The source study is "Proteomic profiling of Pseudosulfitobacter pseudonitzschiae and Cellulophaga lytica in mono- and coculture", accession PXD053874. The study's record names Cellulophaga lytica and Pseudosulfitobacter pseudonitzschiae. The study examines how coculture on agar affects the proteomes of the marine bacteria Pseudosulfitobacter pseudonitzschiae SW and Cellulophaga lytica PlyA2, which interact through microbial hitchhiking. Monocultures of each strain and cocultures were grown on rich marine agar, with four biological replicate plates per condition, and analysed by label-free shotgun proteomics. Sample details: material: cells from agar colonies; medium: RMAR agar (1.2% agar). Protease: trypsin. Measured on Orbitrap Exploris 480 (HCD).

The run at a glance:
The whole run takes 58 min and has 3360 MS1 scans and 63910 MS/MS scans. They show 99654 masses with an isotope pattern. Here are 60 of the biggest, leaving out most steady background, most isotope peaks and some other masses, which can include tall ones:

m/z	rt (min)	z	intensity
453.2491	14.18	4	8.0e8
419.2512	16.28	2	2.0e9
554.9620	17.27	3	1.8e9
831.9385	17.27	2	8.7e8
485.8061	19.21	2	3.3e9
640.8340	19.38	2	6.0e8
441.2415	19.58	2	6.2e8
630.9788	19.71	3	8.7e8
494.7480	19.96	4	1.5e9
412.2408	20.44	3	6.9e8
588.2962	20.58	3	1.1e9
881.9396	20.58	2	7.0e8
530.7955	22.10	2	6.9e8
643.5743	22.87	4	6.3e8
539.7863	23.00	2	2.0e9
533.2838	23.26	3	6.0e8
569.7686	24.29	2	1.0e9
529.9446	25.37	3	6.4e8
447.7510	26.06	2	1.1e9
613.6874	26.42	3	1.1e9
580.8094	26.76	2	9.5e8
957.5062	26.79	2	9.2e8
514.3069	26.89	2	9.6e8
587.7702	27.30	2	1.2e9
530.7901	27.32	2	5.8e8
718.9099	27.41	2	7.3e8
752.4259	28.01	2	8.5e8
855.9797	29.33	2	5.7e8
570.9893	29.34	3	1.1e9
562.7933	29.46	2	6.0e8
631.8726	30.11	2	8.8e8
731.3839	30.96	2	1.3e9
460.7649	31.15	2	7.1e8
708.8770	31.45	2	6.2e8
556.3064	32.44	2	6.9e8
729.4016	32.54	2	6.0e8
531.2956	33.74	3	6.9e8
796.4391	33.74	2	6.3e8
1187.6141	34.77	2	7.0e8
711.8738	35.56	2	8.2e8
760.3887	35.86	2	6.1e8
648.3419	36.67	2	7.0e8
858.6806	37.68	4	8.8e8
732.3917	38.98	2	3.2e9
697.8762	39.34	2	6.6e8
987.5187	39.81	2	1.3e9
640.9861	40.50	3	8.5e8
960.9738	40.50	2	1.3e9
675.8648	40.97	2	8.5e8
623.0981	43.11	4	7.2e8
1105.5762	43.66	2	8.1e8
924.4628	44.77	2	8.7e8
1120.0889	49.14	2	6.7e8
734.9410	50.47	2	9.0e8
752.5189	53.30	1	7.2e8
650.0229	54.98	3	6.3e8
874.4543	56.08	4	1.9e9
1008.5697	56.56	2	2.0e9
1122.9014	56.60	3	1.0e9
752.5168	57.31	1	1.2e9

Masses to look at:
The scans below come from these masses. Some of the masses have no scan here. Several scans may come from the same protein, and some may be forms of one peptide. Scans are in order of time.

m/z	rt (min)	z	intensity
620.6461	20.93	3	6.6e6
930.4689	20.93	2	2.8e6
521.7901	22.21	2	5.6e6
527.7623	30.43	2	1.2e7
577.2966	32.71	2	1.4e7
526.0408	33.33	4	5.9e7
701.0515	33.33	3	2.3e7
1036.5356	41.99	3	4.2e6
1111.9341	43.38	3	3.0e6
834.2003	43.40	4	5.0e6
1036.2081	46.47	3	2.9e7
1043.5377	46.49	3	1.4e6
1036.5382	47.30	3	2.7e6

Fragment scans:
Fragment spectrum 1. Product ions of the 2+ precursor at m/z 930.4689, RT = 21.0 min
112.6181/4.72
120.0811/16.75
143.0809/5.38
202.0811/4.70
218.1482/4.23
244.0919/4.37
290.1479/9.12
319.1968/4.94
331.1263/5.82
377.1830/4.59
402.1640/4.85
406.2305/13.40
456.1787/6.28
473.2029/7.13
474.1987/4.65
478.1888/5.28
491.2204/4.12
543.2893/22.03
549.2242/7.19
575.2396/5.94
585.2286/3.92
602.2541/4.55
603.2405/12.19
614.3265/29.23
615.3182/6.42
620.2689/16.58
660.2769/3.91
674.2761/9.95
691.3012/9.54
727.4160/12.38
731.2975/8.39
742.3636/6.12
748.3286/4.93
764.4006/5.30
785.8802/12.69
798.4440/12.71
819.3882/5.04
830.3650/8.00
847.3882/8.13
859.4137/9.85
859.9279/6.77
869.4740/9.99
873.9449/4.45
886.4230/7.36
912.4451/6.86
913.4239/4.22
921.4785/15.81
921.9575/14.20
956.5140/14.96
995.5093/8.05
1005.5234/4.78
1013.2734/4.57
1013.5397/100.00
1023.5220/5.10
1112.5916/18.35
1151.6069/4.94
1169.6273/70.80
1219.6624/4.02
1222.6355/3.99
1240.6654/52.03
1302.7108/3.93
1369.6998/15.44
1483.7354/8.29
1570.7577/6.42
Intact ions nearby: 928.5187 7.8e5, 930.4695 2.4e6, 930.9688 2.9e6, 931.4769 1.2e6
Proposed peptide: AAFSNEAGVGSAAIAHSTAK
Estimated confidence: 0.99
Next best: none in contention
Fragment annotation: {"120.0811": "imm(F)", "143.0809": "b2", "202.0811": "SN internal", "218.1482": "y2", "244.0919": "NE internal", "290.1479": "b3", "319.1968": "y3", "331.1263": "SNE internal", "377.1830": "b4", "406.2305": "y4", "474.1987": "b5-NH3", "478.1888": "FSNE internal", "491.2204": "b5", "543.2893": "y5", "602.2541": "b6-H2O", "603.2405": "b6-NH3", "614.3265": "y6", "620.2689": "b6", "674.2761": "b7-NH3", "691.3012": "b7", "727.4160": "y7", "731.2975": "b8-NH3", "748.3286": "b8", "785.8802": "y17²⁺", "798.4440": "y8", "830.3650": "b9-NH3", "847.3882": "b9", "859.4137": "y18²⁺", "869.4740": "y9", "886.4230": "b10-H2O", "921.4785": "prec-H2O²⁺", "921.9575": "prec-NH3²⁺", "956.5140": "y10", "995.5093": "y11-H2O", "1013.5397": "y11", "1112.5916": "y12", "1151.6069": "y13-H2O", "1169.6273": "y13", "1222.6355": "y14-H2O", "1240.6654": "y14", "1369.6998": "y15", "1483.7354": "y16", "1570.7577": "y17"}

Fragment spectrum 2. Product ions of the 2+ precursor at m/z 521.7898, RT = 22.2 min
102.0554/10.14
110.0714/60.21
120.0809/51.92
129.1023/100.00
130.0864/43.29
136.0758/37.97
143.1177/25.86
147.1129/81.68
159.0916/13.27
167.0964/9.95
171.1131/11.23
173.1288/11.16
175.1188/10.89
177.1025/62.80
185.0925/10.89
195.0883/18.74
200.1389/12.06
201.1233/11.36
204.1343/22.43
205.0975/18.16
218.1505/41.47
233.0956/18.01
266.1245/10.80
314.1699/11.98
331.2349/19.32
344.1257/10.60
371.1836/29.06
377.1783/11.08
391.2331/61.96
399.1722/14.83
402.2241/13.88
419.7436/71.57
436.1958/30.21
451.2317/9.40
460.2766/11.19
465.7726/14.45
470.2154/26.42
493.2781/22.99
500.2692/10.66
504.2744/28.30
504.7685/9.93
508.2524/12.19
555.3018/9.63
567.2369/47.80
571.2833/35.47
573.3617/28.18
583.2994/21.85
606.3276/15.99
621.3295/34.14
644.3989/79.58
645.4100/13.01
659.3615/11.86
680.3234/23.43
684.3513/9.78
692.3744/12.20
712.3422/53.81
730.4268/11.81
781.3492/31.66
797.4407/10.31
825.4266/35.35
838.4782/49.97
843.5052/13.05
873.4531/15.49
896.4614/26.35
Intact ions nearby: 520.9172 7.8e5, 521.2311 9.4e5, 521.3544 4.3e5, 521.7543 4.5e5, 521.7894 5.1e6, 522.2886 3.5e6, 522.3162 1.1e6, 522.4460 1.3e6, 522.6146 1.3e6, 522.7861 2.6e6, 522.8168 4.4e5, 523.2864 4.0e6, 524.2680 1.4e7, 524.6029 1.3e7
Proposed peptide: GFGHALELAK
Estimated confidence: 0.99
Next best: none in contention
Fragment annotation: {"102.0554": "imm(E)", "110.0714": "imm(H)", "120.0809": "imm(F)", "129.1023": "y1-H2O", "130.0864": "y1-NH3", "147.1129": "y1", "177.1025": "a2", "195.0883": "GH internal", "200.1389": "y2-H2O", "201.1233": "y2-NH3", "205.0975": "b2", "218.1505": "y2", "266.1245": "GHA internal", "314.1699": "ALE internal", "331.2349": "y3", "391.2331": "y7²⁺", "419.7436": "y8²⁺", "451.2317": "HALE internal", "460.2766": "y4", "470.2154": "b5", "493.2781": "y9²⁺", "555.3018": "a6", "573.3617": "y5", "583.2994": "b6", "644.3989": "y6", "684.3513": "a7", "712.3422": "b7", "825.4266": "b8", "838.4782": "y8", "896.4614": "b9"}

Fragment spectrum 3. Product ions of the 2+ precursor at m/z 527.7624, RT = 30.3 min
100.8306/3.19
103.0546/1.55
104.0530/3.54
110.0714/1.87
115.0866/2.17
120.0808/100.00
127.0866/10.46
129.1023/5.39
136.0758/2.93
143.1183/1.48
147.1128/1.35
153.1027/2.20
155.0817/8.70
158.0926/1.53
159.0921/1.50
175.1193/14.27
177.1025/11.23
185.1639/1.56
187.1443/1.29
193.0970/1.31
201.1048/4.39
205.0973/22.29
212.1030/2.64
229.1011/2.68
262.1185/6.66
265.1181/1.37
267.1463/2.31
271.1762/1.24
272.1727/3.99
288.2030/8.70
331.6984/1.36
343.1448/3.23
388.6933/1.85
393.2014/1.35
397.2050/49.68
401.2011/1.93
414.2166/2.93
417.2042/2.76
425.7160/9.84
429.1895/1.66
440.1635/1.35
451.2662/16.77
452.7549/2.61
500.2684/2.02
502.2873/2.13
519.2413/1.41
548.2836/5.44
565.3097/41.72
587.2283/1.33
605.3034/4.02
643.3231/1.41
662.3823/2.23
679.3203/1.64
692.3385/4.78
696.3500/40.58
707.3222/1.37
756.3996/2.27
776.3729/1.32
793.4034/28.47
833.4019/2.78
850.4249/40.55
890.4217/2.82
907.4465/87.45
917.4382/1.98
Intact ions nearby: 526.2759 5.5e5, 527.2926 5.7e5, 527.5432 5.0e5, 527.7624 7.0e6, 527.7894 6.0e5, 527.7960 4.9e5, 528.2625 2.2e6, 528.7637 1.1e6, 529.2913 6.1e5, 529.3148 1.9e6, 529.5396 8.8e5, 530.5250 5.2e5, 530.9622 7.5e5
Proposed peptide: FGGPMNYLR
Estimated confidence: 0.99
Next best: none in contention
Fragment annotation: {"104.0530": "imm(M)", "120.0808": "imm(F)", "127.0866": "GP-CO internal", "136.0758": "imm(Y)", "155.0817": "GP internal", "158.0926": "y1-NH3", "175.1193": "y1", "177.1025": "a2", "201.1048": "PM-CO internal", "205.0973": "b2", "212.1030": "GGP internal", "229.1011": "PM internal", "262.1185": "b3", "271.1762": "y2-NH3", "288.2030": "y2", "343.1448": "PMN internal", "388.6933": "y6-NH3²⁺", "397.2050": "y6²⁺", "417.2042": "y7-NH3²⁺", "425.7160": "y7²⁺", "451.2662": "y3", "548.2836": "y4-NH3", "565.3097": "y4", "587.2283": "b6-NH3", "679.3203": "y5-NH3", "696.3500": "y5", "776.3729": "y6-NH3", "793.4034": "y6", "833.4019": "y7-NH3", "850.4249": "y7", "890.4217": "y8-NH3", "907.4465": "y8"}

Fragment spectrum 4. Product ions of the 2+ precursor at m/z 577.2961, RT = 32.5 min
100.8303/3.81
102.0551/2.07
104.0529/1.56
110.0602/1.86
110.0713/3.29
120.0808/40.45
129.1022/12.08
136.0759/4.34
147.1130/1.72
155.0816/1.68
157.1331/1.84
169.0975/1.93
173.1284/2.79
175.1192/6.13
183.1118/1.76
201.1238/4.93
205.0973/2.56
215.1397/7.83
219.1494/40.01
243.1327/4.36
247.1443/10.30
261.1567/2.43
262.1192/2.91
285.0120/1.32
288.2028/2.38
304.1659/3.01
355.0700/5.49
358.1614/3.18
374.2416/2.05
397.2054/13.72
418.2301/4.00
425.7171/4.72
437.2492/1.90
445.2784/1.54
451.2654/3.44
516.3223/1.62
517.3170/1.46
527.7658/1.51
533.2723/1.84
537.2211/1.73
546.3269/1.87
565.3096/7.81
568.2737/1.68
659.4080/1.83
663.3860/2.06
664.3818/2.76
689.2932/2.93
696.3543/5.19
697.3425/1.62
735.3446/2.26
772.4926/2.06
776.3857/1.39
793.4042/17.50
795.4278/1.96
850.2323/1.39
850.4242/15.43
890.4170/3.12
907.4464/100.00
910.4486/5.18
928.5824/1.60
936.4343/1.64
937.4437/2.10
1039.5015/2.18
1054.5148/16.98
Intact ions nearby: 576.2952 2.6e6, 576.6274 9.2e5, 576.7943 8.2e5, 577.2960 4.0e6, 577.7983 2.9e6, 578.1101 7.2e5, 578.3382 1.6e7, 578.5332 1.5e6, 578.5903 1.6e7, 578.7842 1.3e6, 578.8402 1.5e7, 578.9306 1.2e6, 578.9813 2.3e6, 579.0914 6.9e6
Compared with scan 3, this peptide measures about 99.07 Da heavier. Shared peaks include that scan's y3, y4, y5, y6, y6²⁺, y7, y7²⁺ and y8. Moved by the same mass: scan 3's b2 to 304.1659 (b3 here).
Proposed peptide: VFGGPMNYLR
Estimated confidence: 0.99
Next best: none in contention
Fragment annotation: {"104.0529": "imm(M)", "120.0808": "imm(F)", "136.0759": "imm(Y)", "155.0816": "GP internal", "175.1192": "y1", "205.0973": "FG internal", "219.1494": "a2", "247.1443": "b2", "262.1192": "FGG internal", "288.2028": "y2", "304.1659": "b3", "397.2054": "y6²⁺", "425.7171": "y7²⁺", "451.2654": "y3", "527.7658": "y9²⁺", "565.3096": "y4", "696.3543": "y5", "793.4042": "y6", "850.4242": "y7", "890.4170": "y8-NH3", "907.4464": "y8", "1054.5148": "y9"}

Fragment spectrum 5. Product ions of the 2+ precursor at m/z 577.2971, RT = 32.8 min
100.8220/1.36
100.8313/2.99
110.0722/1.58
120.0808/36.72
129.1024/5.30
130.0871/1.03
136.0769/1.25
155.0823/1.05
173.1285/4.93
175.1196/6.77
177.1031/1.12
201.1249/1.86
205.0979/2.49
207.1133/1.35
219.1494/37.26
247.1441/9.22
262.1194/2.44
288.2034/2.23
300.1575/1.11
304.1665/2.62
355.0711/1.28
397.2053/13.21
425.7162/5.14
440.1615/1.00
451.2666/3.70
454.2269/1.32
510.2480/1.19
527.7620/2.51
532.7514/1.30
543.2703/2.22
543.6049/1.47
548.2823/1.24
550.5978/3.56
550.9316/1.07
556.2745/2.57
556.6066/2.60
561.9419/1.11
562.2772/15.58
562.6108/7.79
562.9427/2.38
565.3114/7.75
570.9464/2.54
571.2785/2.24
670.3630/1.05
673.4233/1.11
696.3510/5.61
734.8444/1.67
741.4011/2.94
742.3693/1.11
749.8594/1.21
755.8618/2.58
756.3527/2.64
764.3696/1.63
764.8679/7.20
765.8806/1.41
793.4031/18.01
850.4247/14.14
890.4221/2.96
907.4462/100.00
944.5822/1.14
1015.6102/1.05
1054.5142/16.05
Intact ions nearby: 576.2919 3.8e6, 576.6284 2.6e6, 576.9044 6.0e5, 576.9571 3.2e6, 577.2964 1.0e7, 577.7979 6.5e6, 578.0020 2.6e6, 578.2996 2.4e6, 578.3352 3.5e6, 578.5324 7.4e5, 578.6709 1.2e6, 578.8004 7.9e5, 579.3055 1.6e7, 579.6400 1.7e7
The same precursor as scan 4 and at about the same time. Shared peaks include that scan's y5, y6, y6²⁺, y7, y7²⁺, y8, y9 and y9²⁺.
Proposed peptide: VFGGPMNYLR
Estimated confidence: 0.99
Next best: none in contention
Fragment annotation: {"120.0808": "imm(F)", "136.0769": "imm(Y)", "155.0823": "GP internal", "175.1196": "y1", "177.1031": "FG-CO internal", "205.0979": "FG internal", "219.1494": "a2", "247.1441": "b2", "262.1194": "FGG internal", "288.2034": "y2", "304.1665": "b3", "397.2053": "y6²⁺", "425.7162": "y7²⁺", "451.2666": "y3", "454.2269": "y8²⁺", "527.7620": "y9²⁺", "548.2823": "y4-NH3", "565.3114": "y4", "696.3510": "y5", "793.4031": "y6", "850.4247": "y7", "890.4221": "y8-NH3", "907.4462": "y8", "1054.5142": "y9"}

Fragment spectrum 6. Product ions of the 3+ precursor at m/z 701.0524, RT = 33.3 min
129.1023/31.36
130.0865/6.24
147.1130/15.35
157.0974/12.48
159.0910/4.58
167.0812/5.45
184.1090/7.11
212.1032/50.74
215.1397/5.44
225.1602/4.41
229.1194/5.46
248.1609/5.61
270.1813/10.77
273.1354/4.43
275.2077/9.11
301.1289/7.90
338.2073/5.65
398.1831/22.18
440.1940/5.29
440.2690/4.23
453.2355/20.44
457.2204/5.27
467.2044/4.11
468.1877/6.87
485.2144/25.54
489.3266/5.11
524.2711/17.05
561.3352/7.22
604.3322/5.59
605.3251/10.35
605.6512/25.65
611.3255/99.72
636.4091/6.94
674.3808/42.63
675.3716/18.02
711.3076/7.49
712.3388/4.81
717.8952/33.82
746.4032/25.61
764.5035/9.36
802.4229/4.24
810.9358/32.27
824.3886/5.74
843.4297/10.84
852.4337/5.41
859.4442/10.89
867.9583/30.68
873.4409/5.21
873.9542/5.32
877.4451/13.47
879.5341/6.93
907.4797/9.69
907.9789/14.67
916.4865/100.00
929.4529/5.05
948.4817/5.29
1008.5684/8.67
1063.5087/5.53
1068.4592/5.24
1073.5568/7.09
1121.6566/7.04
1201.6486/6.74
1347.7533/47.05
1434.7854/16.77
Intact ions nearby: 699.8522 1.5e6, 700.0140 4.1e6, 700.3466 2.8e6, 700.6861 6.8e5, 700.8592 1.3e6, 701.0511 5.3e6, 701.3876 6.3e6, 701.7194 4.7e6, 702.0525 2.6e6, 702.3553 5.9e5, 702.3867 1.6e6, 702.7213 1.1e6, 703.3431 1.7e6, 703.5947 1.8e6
Proposed peptide: VGIPNWSPELEDKFTLKK
Estimated confidence: 0.99
Next best: none in contention
Fragment annotation: {"129.1023": "a2", "130.0865": "y1-NH3", "147.1130": "y1", "157.0974": "b2", "159.0910": "imm(W)", "184.1090": "PN-CO internal", "212.1032": "PN internal", "215.1397": "TL internal", "270.1813": "b3", "273.1354": "NW-CO internal", "275.2077": "y2", "301.1289": "NW internal", "398.1831": "PNW internal", "440.2690": "y7²⁺", "485.2144": "PNWS internal", "561.3352": "y9²⁺", "611.3255": "y15³⁺", "636.4091": "y5", "674.3808": "y11²⁺", "711.3076": "PNWSPE internal", "717.8952": "y12²⁺", "764.5035": "y6", "802.4229": "y13-NH3²⁺", "810.9358": "y13²⁺", "859.4442": "y14-NH3²⁺", "867.9583": "y14²⁺", "879.5341": "y7", "907.4797": "y15-H2O²⁺", "907.9789": "y15-NH3²⁺", "916.4865": "y15²⁺", "1008.5684": "y8", "1121.6566": "y9", "1347.7533": "y11", "1434.7854": "y12"}

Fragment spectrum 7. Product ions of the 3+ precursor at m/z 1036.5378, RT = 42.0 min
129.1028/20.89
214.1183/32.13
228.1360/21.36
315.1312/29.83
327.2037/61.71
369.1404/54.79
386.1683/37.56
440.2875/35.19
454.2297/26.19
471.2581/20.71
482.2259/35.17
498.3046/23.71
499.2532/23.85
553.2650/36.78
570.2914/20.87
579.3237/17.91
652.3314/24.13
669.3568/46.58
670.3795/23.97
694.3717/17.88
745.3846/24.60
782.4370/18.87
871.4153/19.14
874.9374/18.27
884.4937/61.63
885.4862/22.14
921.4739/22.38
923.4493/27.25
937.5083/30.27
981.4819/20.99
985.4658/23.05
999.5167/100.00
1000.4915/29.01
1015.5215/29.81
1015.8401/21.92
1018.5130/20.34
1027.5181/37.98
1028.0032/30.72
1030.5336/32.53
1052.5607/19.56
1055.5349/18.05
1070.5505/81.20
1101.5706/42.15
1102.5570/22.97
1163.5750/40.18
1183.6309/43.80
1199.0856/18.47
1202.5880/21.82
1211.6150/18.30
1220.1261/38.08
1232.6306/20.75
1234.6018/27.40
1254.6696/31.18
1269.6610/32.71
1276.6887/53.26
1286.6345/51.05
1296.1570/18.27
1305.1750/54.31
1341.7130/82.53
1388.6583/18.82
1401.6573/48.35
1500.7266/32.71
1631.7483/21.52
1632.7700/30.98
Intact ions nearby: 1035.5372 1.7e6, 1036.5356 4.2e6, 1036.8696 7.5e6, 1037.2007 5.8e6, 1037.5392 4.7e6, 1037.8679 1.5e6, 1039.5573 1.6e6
Proposed peptide: QGEAIAVLSNAAGEDINISALAN[+0.9840]GTLDHLTK
Estimated confidence: 0.90
Next best: none in contention
Fragment annotation: {"129.1028": "y1-H2O", "228.1360": "IN internal", "315.1312": "b3", "369.1404": "b4-NH3", "386.1683": "b4", "471.2581": "a5", "482.2259": "b5-NH3", "498.3046": "y4", "499.2532": "b5", "553.2650": "b6-NH3", "570.2914": "b6", "652.3314": "b7-NH3", "669.3568": "b7", "782.4370": "b8", "884.4937": "y8", "999.5167": "y9", "1018.5130": "y20-H2O²⁺", "1027.5181": "y20²⁺", "1030.5336": "prec-H2O³⁺", "1070.5505": "y10", "1163.5750": "y23²⁺", "1183.6309": "y11", "1211.6150": "y24-NH3²⁺", "1220.1261": "y24²⁺", "1254.6696": "y12", "1269.6610": "y25²⁺", "1296.1570": "y26-H2O²⁺", "1305.1750": "y26²⁺", "1341.7130": "y13"}

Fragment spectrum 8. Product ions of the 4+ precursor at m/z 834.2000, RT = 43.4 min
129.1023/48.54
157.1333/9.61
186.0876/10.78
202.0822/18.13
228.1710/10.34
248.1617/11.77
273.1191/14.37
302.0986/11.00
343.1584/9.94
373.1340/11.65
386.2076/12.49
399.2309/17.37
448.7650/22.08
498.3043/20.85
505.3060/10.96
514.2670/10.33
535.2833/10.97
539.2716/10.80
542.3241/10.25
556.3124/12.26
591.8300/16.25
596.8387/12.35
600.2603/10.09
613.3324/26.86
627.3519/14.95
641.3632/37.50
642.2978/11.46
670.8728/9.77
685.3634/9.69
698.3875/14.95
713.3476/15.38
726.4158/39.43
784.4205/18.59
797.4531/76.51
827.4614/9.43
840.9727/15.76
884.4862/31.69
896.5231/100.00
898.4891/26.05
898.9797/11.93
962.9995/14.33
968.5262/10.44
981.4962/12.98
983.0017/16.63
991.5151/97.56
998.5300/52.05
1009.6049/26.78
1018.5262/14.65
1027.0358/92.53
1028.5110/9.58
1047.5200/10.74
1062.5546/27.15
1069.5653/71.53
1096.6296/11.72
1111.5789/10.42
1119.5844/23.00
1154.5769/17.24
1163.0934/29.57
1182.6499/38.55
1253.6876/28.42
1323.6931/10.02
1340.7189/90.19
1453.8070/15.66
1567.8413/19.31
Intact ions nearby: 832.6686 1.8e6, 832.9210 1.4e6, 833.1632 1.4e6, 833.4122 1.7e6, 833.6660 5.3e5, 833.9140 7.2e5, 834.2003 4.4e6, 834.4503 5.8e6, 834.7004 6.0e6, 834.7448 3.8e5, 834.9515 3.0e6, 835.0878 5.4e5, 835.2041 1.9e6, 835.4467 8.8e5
Proposed peptide: VKQGEAIAVLSNAAGEDINISALANGTLDHLTK
Estimated confidence: 0.99
Next best: none in contention
Fragment annotation: {"129.1023": "y1-H2O", "186.0876": "QG internal", "202.0822": "SN internal", "228.1710": "b2", "248.1617": "y2", "273.1191": "SNA internal", "302.0986": "GED internal", "373.1340": "AGED internal", "386.2076": "LSNA internal", "399.2309": "b8²⁺", "448.7650": "b9²⁺", "498.3043": "y4", "505.3060": "b10²⁺", "535.2833": "y10²⁺", "591.8300": "y11²⁺", "596.8387": "b12-H2O²⁺", "613.3324": "b6", "627.3519": "y12²⁺", "641.3632": "b13²⁺", "726.4158": "b7", "784.4205": "y15²⁺", "797.4531": "b8", "827.4614": "y7", "840.9727": "y16²⁺", "884.4862": "y8", "896.5231": "b9", "898.4891": "y17²⁺", "962.9995": "y18²⁺", "981.4962": "y9-NH3", "983.0017": "y19-NH3²⁺", "991.5151": "y19²⁺", "998.5300": "y9", "1009.6049": "b10", "1018.5262": "y20-NH3²⁺", "1027.0358": "y20²⁺", "1062.5546": "y21²⁺", "1069.5653": "y10", "1096.6296": "b11", "1119.5844": "y22²⁺", "1154.5769": "y23-NH3²⁺", "1163.0934": "y23²⁺", "1182.6499": "y11", "1253.6876": "y12", "1323.6931": "y13-NH3", "1340.7189": "y13", "1453.8070": "y14", "1567.8413": "y15"}

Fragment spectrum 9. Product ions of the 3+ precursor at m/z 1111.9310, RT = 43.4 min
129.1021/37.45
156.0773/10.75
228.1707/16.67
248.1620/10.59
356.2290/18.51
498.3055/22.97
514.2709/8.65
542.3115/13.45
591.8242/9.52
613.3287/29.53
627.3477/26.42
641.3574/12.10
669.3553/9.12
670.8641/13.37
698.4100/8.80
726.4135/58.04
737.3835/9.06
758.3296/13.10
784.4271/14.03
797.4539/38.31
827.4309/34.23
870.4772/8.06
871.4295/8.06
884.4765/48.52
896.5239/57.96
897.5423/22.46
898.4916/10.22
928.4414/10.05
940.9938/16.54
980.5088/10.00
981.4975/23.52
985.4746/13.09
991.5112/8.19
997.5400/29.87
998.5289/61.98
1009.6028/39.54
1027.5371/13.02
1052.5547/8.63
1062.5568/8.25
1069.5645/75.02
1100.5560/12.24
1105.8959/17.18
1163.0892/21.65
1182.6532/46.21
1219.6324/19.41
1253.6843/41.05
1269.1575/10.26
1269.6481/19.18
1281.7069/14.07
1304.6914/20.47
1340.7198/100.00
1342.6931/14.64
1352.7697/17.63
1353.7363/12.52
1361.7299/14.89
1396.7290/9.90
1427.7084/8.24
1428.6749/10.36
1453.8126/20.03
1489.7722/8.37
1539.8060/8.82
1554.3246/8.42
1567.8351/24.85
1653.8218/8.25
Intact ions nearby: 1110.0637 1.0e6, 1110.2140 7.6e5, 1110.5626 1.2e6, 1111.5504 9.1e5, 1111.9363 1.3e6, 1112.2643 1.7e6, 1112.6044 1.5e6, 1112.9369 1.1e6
The same neutral mass as scan 8, at another charge and at about the same time. Shared peaks include scan 8's y13, y14, y15, y15²⁺, y17²⁺, y19²⁺, y21²⁺ and y23²⁺.
Proposed peptide: VKQGEAIAVLSNAAGEDINISALANGTLDHLTK
Estimated confidence: 0.99
Next best: none in contention
Fragment annotation: {"129.1021": "y1-H2O", "228.1707": "b2", "248.1620": "y2", "356.2290": "b3", "498.3055": "y4", "591.8242": "y11²⁺", "613.3287": "b6", "627.3477": "y12²⁺", "641.3574": "b13²⁺", "670.8641": "y13²⁺", "726.4135": "b7", "784.4271": "y15²⁺", "797.4539": "b8", "827.4309": "b17²⁺", "884.4765": "y8", "896.5239": "b9", "898.4916": "y17²⁺", "940.9938": "b19²⁺", "980.5088": "y9-H2O", "981.4975": "y9-NH3", "991.5112": "y19²⁺", "997.5400": "b20²⁺", "998.5289": "y9", "1009.6028": "b10", "1052.5547": "y10-NH3", "1062.5568": "y21²⁺", "1069.5645": "y10", "1163.0892": "y23²⁺", "1182.6532": "y11", "1219.6324": "y24²⁺", "1253.6843": "y12", "1269.1575": "y25²⁺", "1269.6481": "y25²⁺ iso1", "1281.7069": "b13", "1304.6914": "b27²⁺", "1340.7198": "y13", "1352.7697": "b14", "1396.7290": "y28²⁺", "1453.8126": "y14", "1489.7722": "y30²⁺", "1567.8351": "y15", "1653.8218": "b17"}

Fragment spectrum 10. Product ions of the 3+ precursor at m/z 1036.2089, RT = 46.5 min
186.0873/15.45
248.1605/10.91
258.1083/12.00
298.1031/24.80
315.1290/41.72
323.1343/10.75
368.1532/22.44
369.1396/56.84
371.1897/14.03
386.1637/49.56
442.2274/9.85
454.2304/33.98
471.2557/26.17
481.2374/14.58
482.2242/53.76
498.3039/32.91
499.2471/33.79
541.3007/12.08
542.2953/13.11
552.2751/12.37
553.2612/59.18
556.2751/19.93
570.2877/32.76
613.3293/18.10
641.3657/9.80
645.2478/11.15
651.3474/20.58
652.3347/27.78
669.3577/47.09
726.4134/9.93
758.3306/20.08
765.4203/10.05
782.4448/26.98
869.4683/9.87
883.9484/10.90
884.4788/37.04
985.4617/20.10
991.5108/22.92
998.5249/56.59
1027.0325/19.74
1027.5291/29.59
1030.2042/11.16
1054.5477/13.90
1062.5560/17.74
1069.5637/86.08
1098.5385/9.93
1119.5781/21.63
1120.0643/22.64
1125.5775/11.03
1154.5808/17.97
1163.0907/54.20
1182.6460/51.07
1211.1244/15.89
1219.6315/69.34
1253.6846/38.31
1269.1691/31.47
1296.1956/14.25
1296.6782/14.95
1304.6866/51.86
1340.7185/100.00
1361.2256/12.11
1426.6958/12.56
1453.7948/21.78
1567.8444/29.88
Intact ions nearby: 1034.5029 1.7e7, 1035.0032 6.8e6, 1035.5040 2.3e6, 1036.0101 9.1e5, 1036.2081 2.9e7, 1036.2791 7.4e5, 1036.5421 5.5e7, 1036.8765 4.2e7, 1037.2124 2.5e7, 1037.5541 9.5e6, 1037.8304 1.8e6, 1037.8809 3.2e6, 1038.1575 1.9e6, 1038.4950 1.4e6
Compared with scan 7, the neutral mass is about 0.99 Da lighter. Recurring here: scan 7's b3, b4, b5, b6, b7, b8, y4 and y8. Shifted by that mass: scan 7's y9 to 998.5249, y10 to 1069.5637, y11 to 1182.6460, y12 to 1253.6846, y13 to 1340.7185.
Proposed peptide: QGEAIAVLSNAAGEDINISALANGTLDHLTK
Estimated confidence: 0.99
Next best: none in contention
Fragment annotation: {"186.0873": "b2", "248.1605": "y2", "258.1083": "GEA internal", "298.1031": "b3-NH3", "315.1290": "b3", "368.1532": "b4-H2O", "369.1396": "b4-NH3", "371.1897": "GEAI internal", "386.1637": "b4", "471.2557": "a5", "481.2374": "b5-H2O", "482.2242": "b5-NH3", "498.3039": "y4", "499.2471": "b5", "542.2953": "a6", "552.2751": "b6-H2O", "553.2612": "b6-NH3", "570.2877": "b6", "613.3293": "y5", "641.3657": "a7", "651.3474": "b7-H2O", "652.3347": "b7-NH3", "669.3577": "b7", "726.4134": "y6", "765.4203": "b8-NH3", "782.4448": "b8", "869.4683": "b9", "884.4788": "y8", "991.5108": "y19²⁺", "998.5249": "y9", "1027.0325": "y20²⁺", "1027.5291": "y20²⁺ iso1", "1030.2042": "prec-H2O³⁺", "1054.5477": "b11", "1062.5560": "y21²⁺", "1069.5637": "y10", "1119.5781": "y22²⁺", "1125.5775": "b12", "1154.5808": "y23-NH3²⁺", "1163.0907": "y23²⁺", "1182.6460": "y11", "1211.1244": "y24-NH3²⁺", "1219.6315": "y24²⁺", "1253.6846": "y12", "1269.1691": "y25²⁺", "1304.6866": "y26²⁺", "1340.7185": "y13", "1361.2256": "y27²⁺", "1426.6958": "b15", "1453.7948": "y14", "1567.8444": "y15"}

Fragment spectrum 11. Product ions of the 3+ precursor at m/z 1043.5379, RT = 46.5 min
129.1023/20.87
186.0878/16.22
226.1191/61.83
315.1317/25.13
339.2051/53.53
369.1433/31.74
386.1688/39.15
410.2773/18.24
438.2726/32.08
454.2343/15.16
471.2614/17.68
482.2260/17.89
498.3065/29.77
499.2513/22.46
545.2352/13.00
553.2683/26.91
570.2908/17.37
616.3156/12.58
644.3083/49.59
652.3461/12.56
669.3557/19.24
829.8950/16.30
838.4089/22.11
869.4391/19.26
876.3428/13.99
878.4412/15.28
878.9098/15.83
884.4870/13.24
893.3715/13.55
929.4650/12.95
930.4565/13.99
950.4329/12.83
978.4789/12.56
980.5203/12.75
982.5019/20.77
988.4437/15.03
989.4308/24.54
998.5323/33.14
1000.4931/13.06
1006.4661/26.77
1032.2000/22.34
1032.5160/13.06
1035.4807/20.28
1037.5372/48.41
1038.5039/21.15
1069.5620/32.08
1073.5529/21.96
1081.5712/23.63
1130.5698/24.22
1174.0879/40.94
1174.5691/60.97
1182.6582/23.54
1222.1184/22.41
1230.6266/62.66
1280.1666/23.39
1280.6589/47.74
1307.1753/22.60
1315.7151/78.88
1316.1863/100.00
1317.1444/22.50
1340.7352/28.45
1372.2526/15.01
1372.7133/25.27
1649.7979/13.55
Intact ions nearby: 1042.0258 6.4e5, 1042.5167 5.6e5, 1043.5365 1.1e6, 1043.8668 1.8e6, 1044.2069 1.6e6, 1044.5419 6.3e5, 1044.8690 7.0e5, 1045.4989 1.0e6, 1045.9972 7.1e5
Against scan 10, the neutral mass is about 21.99 Da heavier. The peaks in common include scan 10's b6, b7, y4, y8, y9, y10, y11 and y13. Shifted by that mass, divided by the ion's charge: that scan's y21²⁺ to 1073.5529, y22²⁺ to 1130.5698, y23²⁺ to 1174.0879, y24²⁺ to 1230.6266, y25²⁺ to 1280.1666.
Proposed peptide: QGEAIAVLSNAAGEDINISALANGTLDHLTK with a sodium ion in place of a proton (+21.982 Da) (unlocalised)
Estimated confidence: 0.90
Next best: none in contention
Fragment annotation: {"129.1023": "y1-H2O", "186.0878": "b2", "315.1317": "b3", "369.1433": "b4-NH3", "386.1688": "b4", "471.2614": "a5", "482.2260": "b5-NH3", "498.3065": "y4", "499.2513": "b5", "553.2683": "b6-NH3", "570.2908": "b6", "669.3557": "b7", "884.4870": "y8", "980.5203": "y9-H2O", "998.5323": "y9", "1037.5372": "prec-H2O³⁺", "1069.5620": "y10", "1073.5529": "y21²⁺", "1130.5698": "y22²⁺", "1174.0879": "y23²⁺", "1182.6582": "y11", "1222.1184": "y24-NH3²⁺", "1230.6266": "y24²⁺", "1280.1666": "y25²⁺", "1280.6589": "y25²⁺ iso1", "1307.1753": "y26-NH3²⁺", "1340.7352": "y13"}

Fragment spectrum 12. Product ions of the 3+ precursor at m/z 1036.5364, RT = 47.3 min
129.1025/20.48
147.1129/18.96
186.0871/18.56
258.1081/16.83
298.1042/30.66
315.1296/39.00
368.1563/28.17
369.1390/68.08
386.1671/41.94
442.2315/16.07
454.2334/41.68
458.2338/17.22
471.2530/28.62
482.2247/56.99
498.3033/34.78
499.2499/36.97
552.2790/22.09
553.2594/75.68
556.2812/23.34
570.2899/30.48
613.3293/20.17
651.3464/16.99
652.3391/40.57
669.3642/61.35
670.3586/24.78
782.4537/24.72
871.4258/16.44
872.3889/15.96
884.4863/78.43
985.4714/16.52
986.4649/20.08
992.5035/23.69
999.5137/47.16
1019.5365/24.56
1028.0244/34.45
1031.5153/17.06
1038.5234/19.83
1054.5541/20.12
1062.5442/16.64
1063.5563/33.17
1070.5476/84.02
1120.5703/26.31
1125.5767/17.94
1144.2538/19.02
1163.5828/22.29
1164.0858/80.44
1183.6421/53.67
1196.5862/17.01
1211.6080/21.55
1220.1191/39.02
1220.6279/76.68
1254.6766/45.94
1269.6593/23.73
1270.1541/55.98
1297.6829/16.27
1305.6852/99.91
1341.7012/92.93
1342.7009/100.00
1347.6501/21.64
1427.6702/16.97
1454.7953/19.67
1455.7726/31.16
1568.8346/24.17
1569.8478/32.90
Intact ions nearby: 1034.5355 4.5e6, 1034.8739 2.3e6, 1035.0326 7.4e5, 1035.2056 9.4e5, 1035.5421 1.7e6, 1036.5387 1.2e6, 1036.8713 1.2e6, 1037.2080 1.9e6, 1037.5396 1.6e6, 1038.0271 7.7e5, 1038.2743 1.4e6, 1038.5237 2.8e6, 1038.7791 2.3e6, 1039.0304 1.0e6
Same precursor as scan 7, but 5 min later. Shared peaks include scan 7's y9, y10, y11, y12, y13, y23²⁺, y24²⁺ and y25²⁺.
Proposed peptide: QGEAIAVLSNAAGEDINISALAN[+0.9840]GTLDHLTK
Estimated confidence: 0.99
Next best: none in contention
Fragment annotation: {"129.1025": "y1-H2O", "147.1129": "y1", "186.0871": "b2", "258.1081": "GEA internal", "298.1042": "b3-NH3", "315.1296": "b3", "368.1563": "b4-H2O", "369.1390": "b4-NH3", "386.1671": "b4", "471.2530": "a5", "482.2247": "b5-NH3", "498.3033": "y4", "499.2499": "b5", "552.2790": "b6-H2O", "553.2594": "b6-NH3", "570.2899": "b6", "613.3293": "y5", "651.3464": "b7-H2O", "652.3391": "b7-NH3", "669.3642": "b7", "884.4863": "y8", "999.5137": "y9", "1054.5541": "b11", "1070.5476": "y10", "1125.5767": "b12", "1163.5828": "y23²⁺", "1183.6421": "y11", "1211.6080": "y24-NH3²⁺", "1220.1191": "y24²⁺", "1220.6279": "y24²⁺ iso1", "1254.6766": "y12", "1269.6593": "y25²⁺", "1270.1541": "y25²⁺ iso1", "1341.7012": "y13", "1342.7009": "y13 iso1", "1454.7953": "y14", "1568.8346": "y15", "1569.8478": "y15 iso1"}

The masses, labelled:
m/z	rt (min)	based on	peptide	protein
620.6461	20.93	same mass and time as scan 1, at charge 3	AAFSNEAGVGSAAIAHSTAK	Amino acid carrier protein (F0RA43)
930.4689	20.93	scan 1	AAFSNEAGVGSAAIAHSTAK	Amino acid carrier protein (F0RA43)
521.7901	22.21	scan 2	GFGHALELAK	Amino acid carrier protein (F0RA43)
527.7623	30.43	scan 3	FGGPMNYLR	Amino acid carrier protein (F0RA43)
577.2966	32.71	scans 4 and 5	VFGGPMNYLR	Amino acid carrier protein (F0RA43)
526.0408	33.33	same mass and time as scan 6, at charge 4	VGIPNWSPELEDKFTLKK	Amino acid carrier protein (F0RA43)
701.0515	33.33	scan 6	VGIPNWSPELEDKFTLKK	Amino acid carrier protein (F0RA43)
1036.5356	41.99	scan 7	QGEAIAVLSNAAGEDINISALAN[+0.9840]GTLDHLTK	Amino acid carrier protein (F0RA43)
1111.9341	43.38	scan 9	VKQGEAIAVLSNAAGEDINISALANGTLDHLTK	Amino acid carrier protein (F0RA43)
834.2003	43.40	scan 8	VKQGEAIAVLSNAAGEDINISALANGTLDHLTK	Amino acid carrier protein (F0RA43)
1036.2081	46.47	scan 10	QGEAIAVLSNAAGEDINISALANGTLDHLTK	Amino acid carrier protein (F0RA43)
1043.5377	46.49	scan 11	QGEAIAVLSNAAGEDINISALANGTLDHLTK, carrying a sodium ion in place of a proton (+21.982 Da) at an undetermined site	Amino acid carrier protein (F0RA43)
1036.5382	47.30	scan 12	QGEAIAVLSNAAGEDINISALAN[+0.9840]GTLDHLTK	Amino acid carrier protein (F0RA43)

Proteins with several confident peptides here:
- Scans 1, 2, 3, 4, 5, 6, 7, 8, 9, 10, 11 and 12: 7 peptides of Amino acid carrier protein (Celly_0537, F0RA43). These scans cover residues 139-156, 165-197, 267-276, 355-364 and 502-521 of its 690 residues.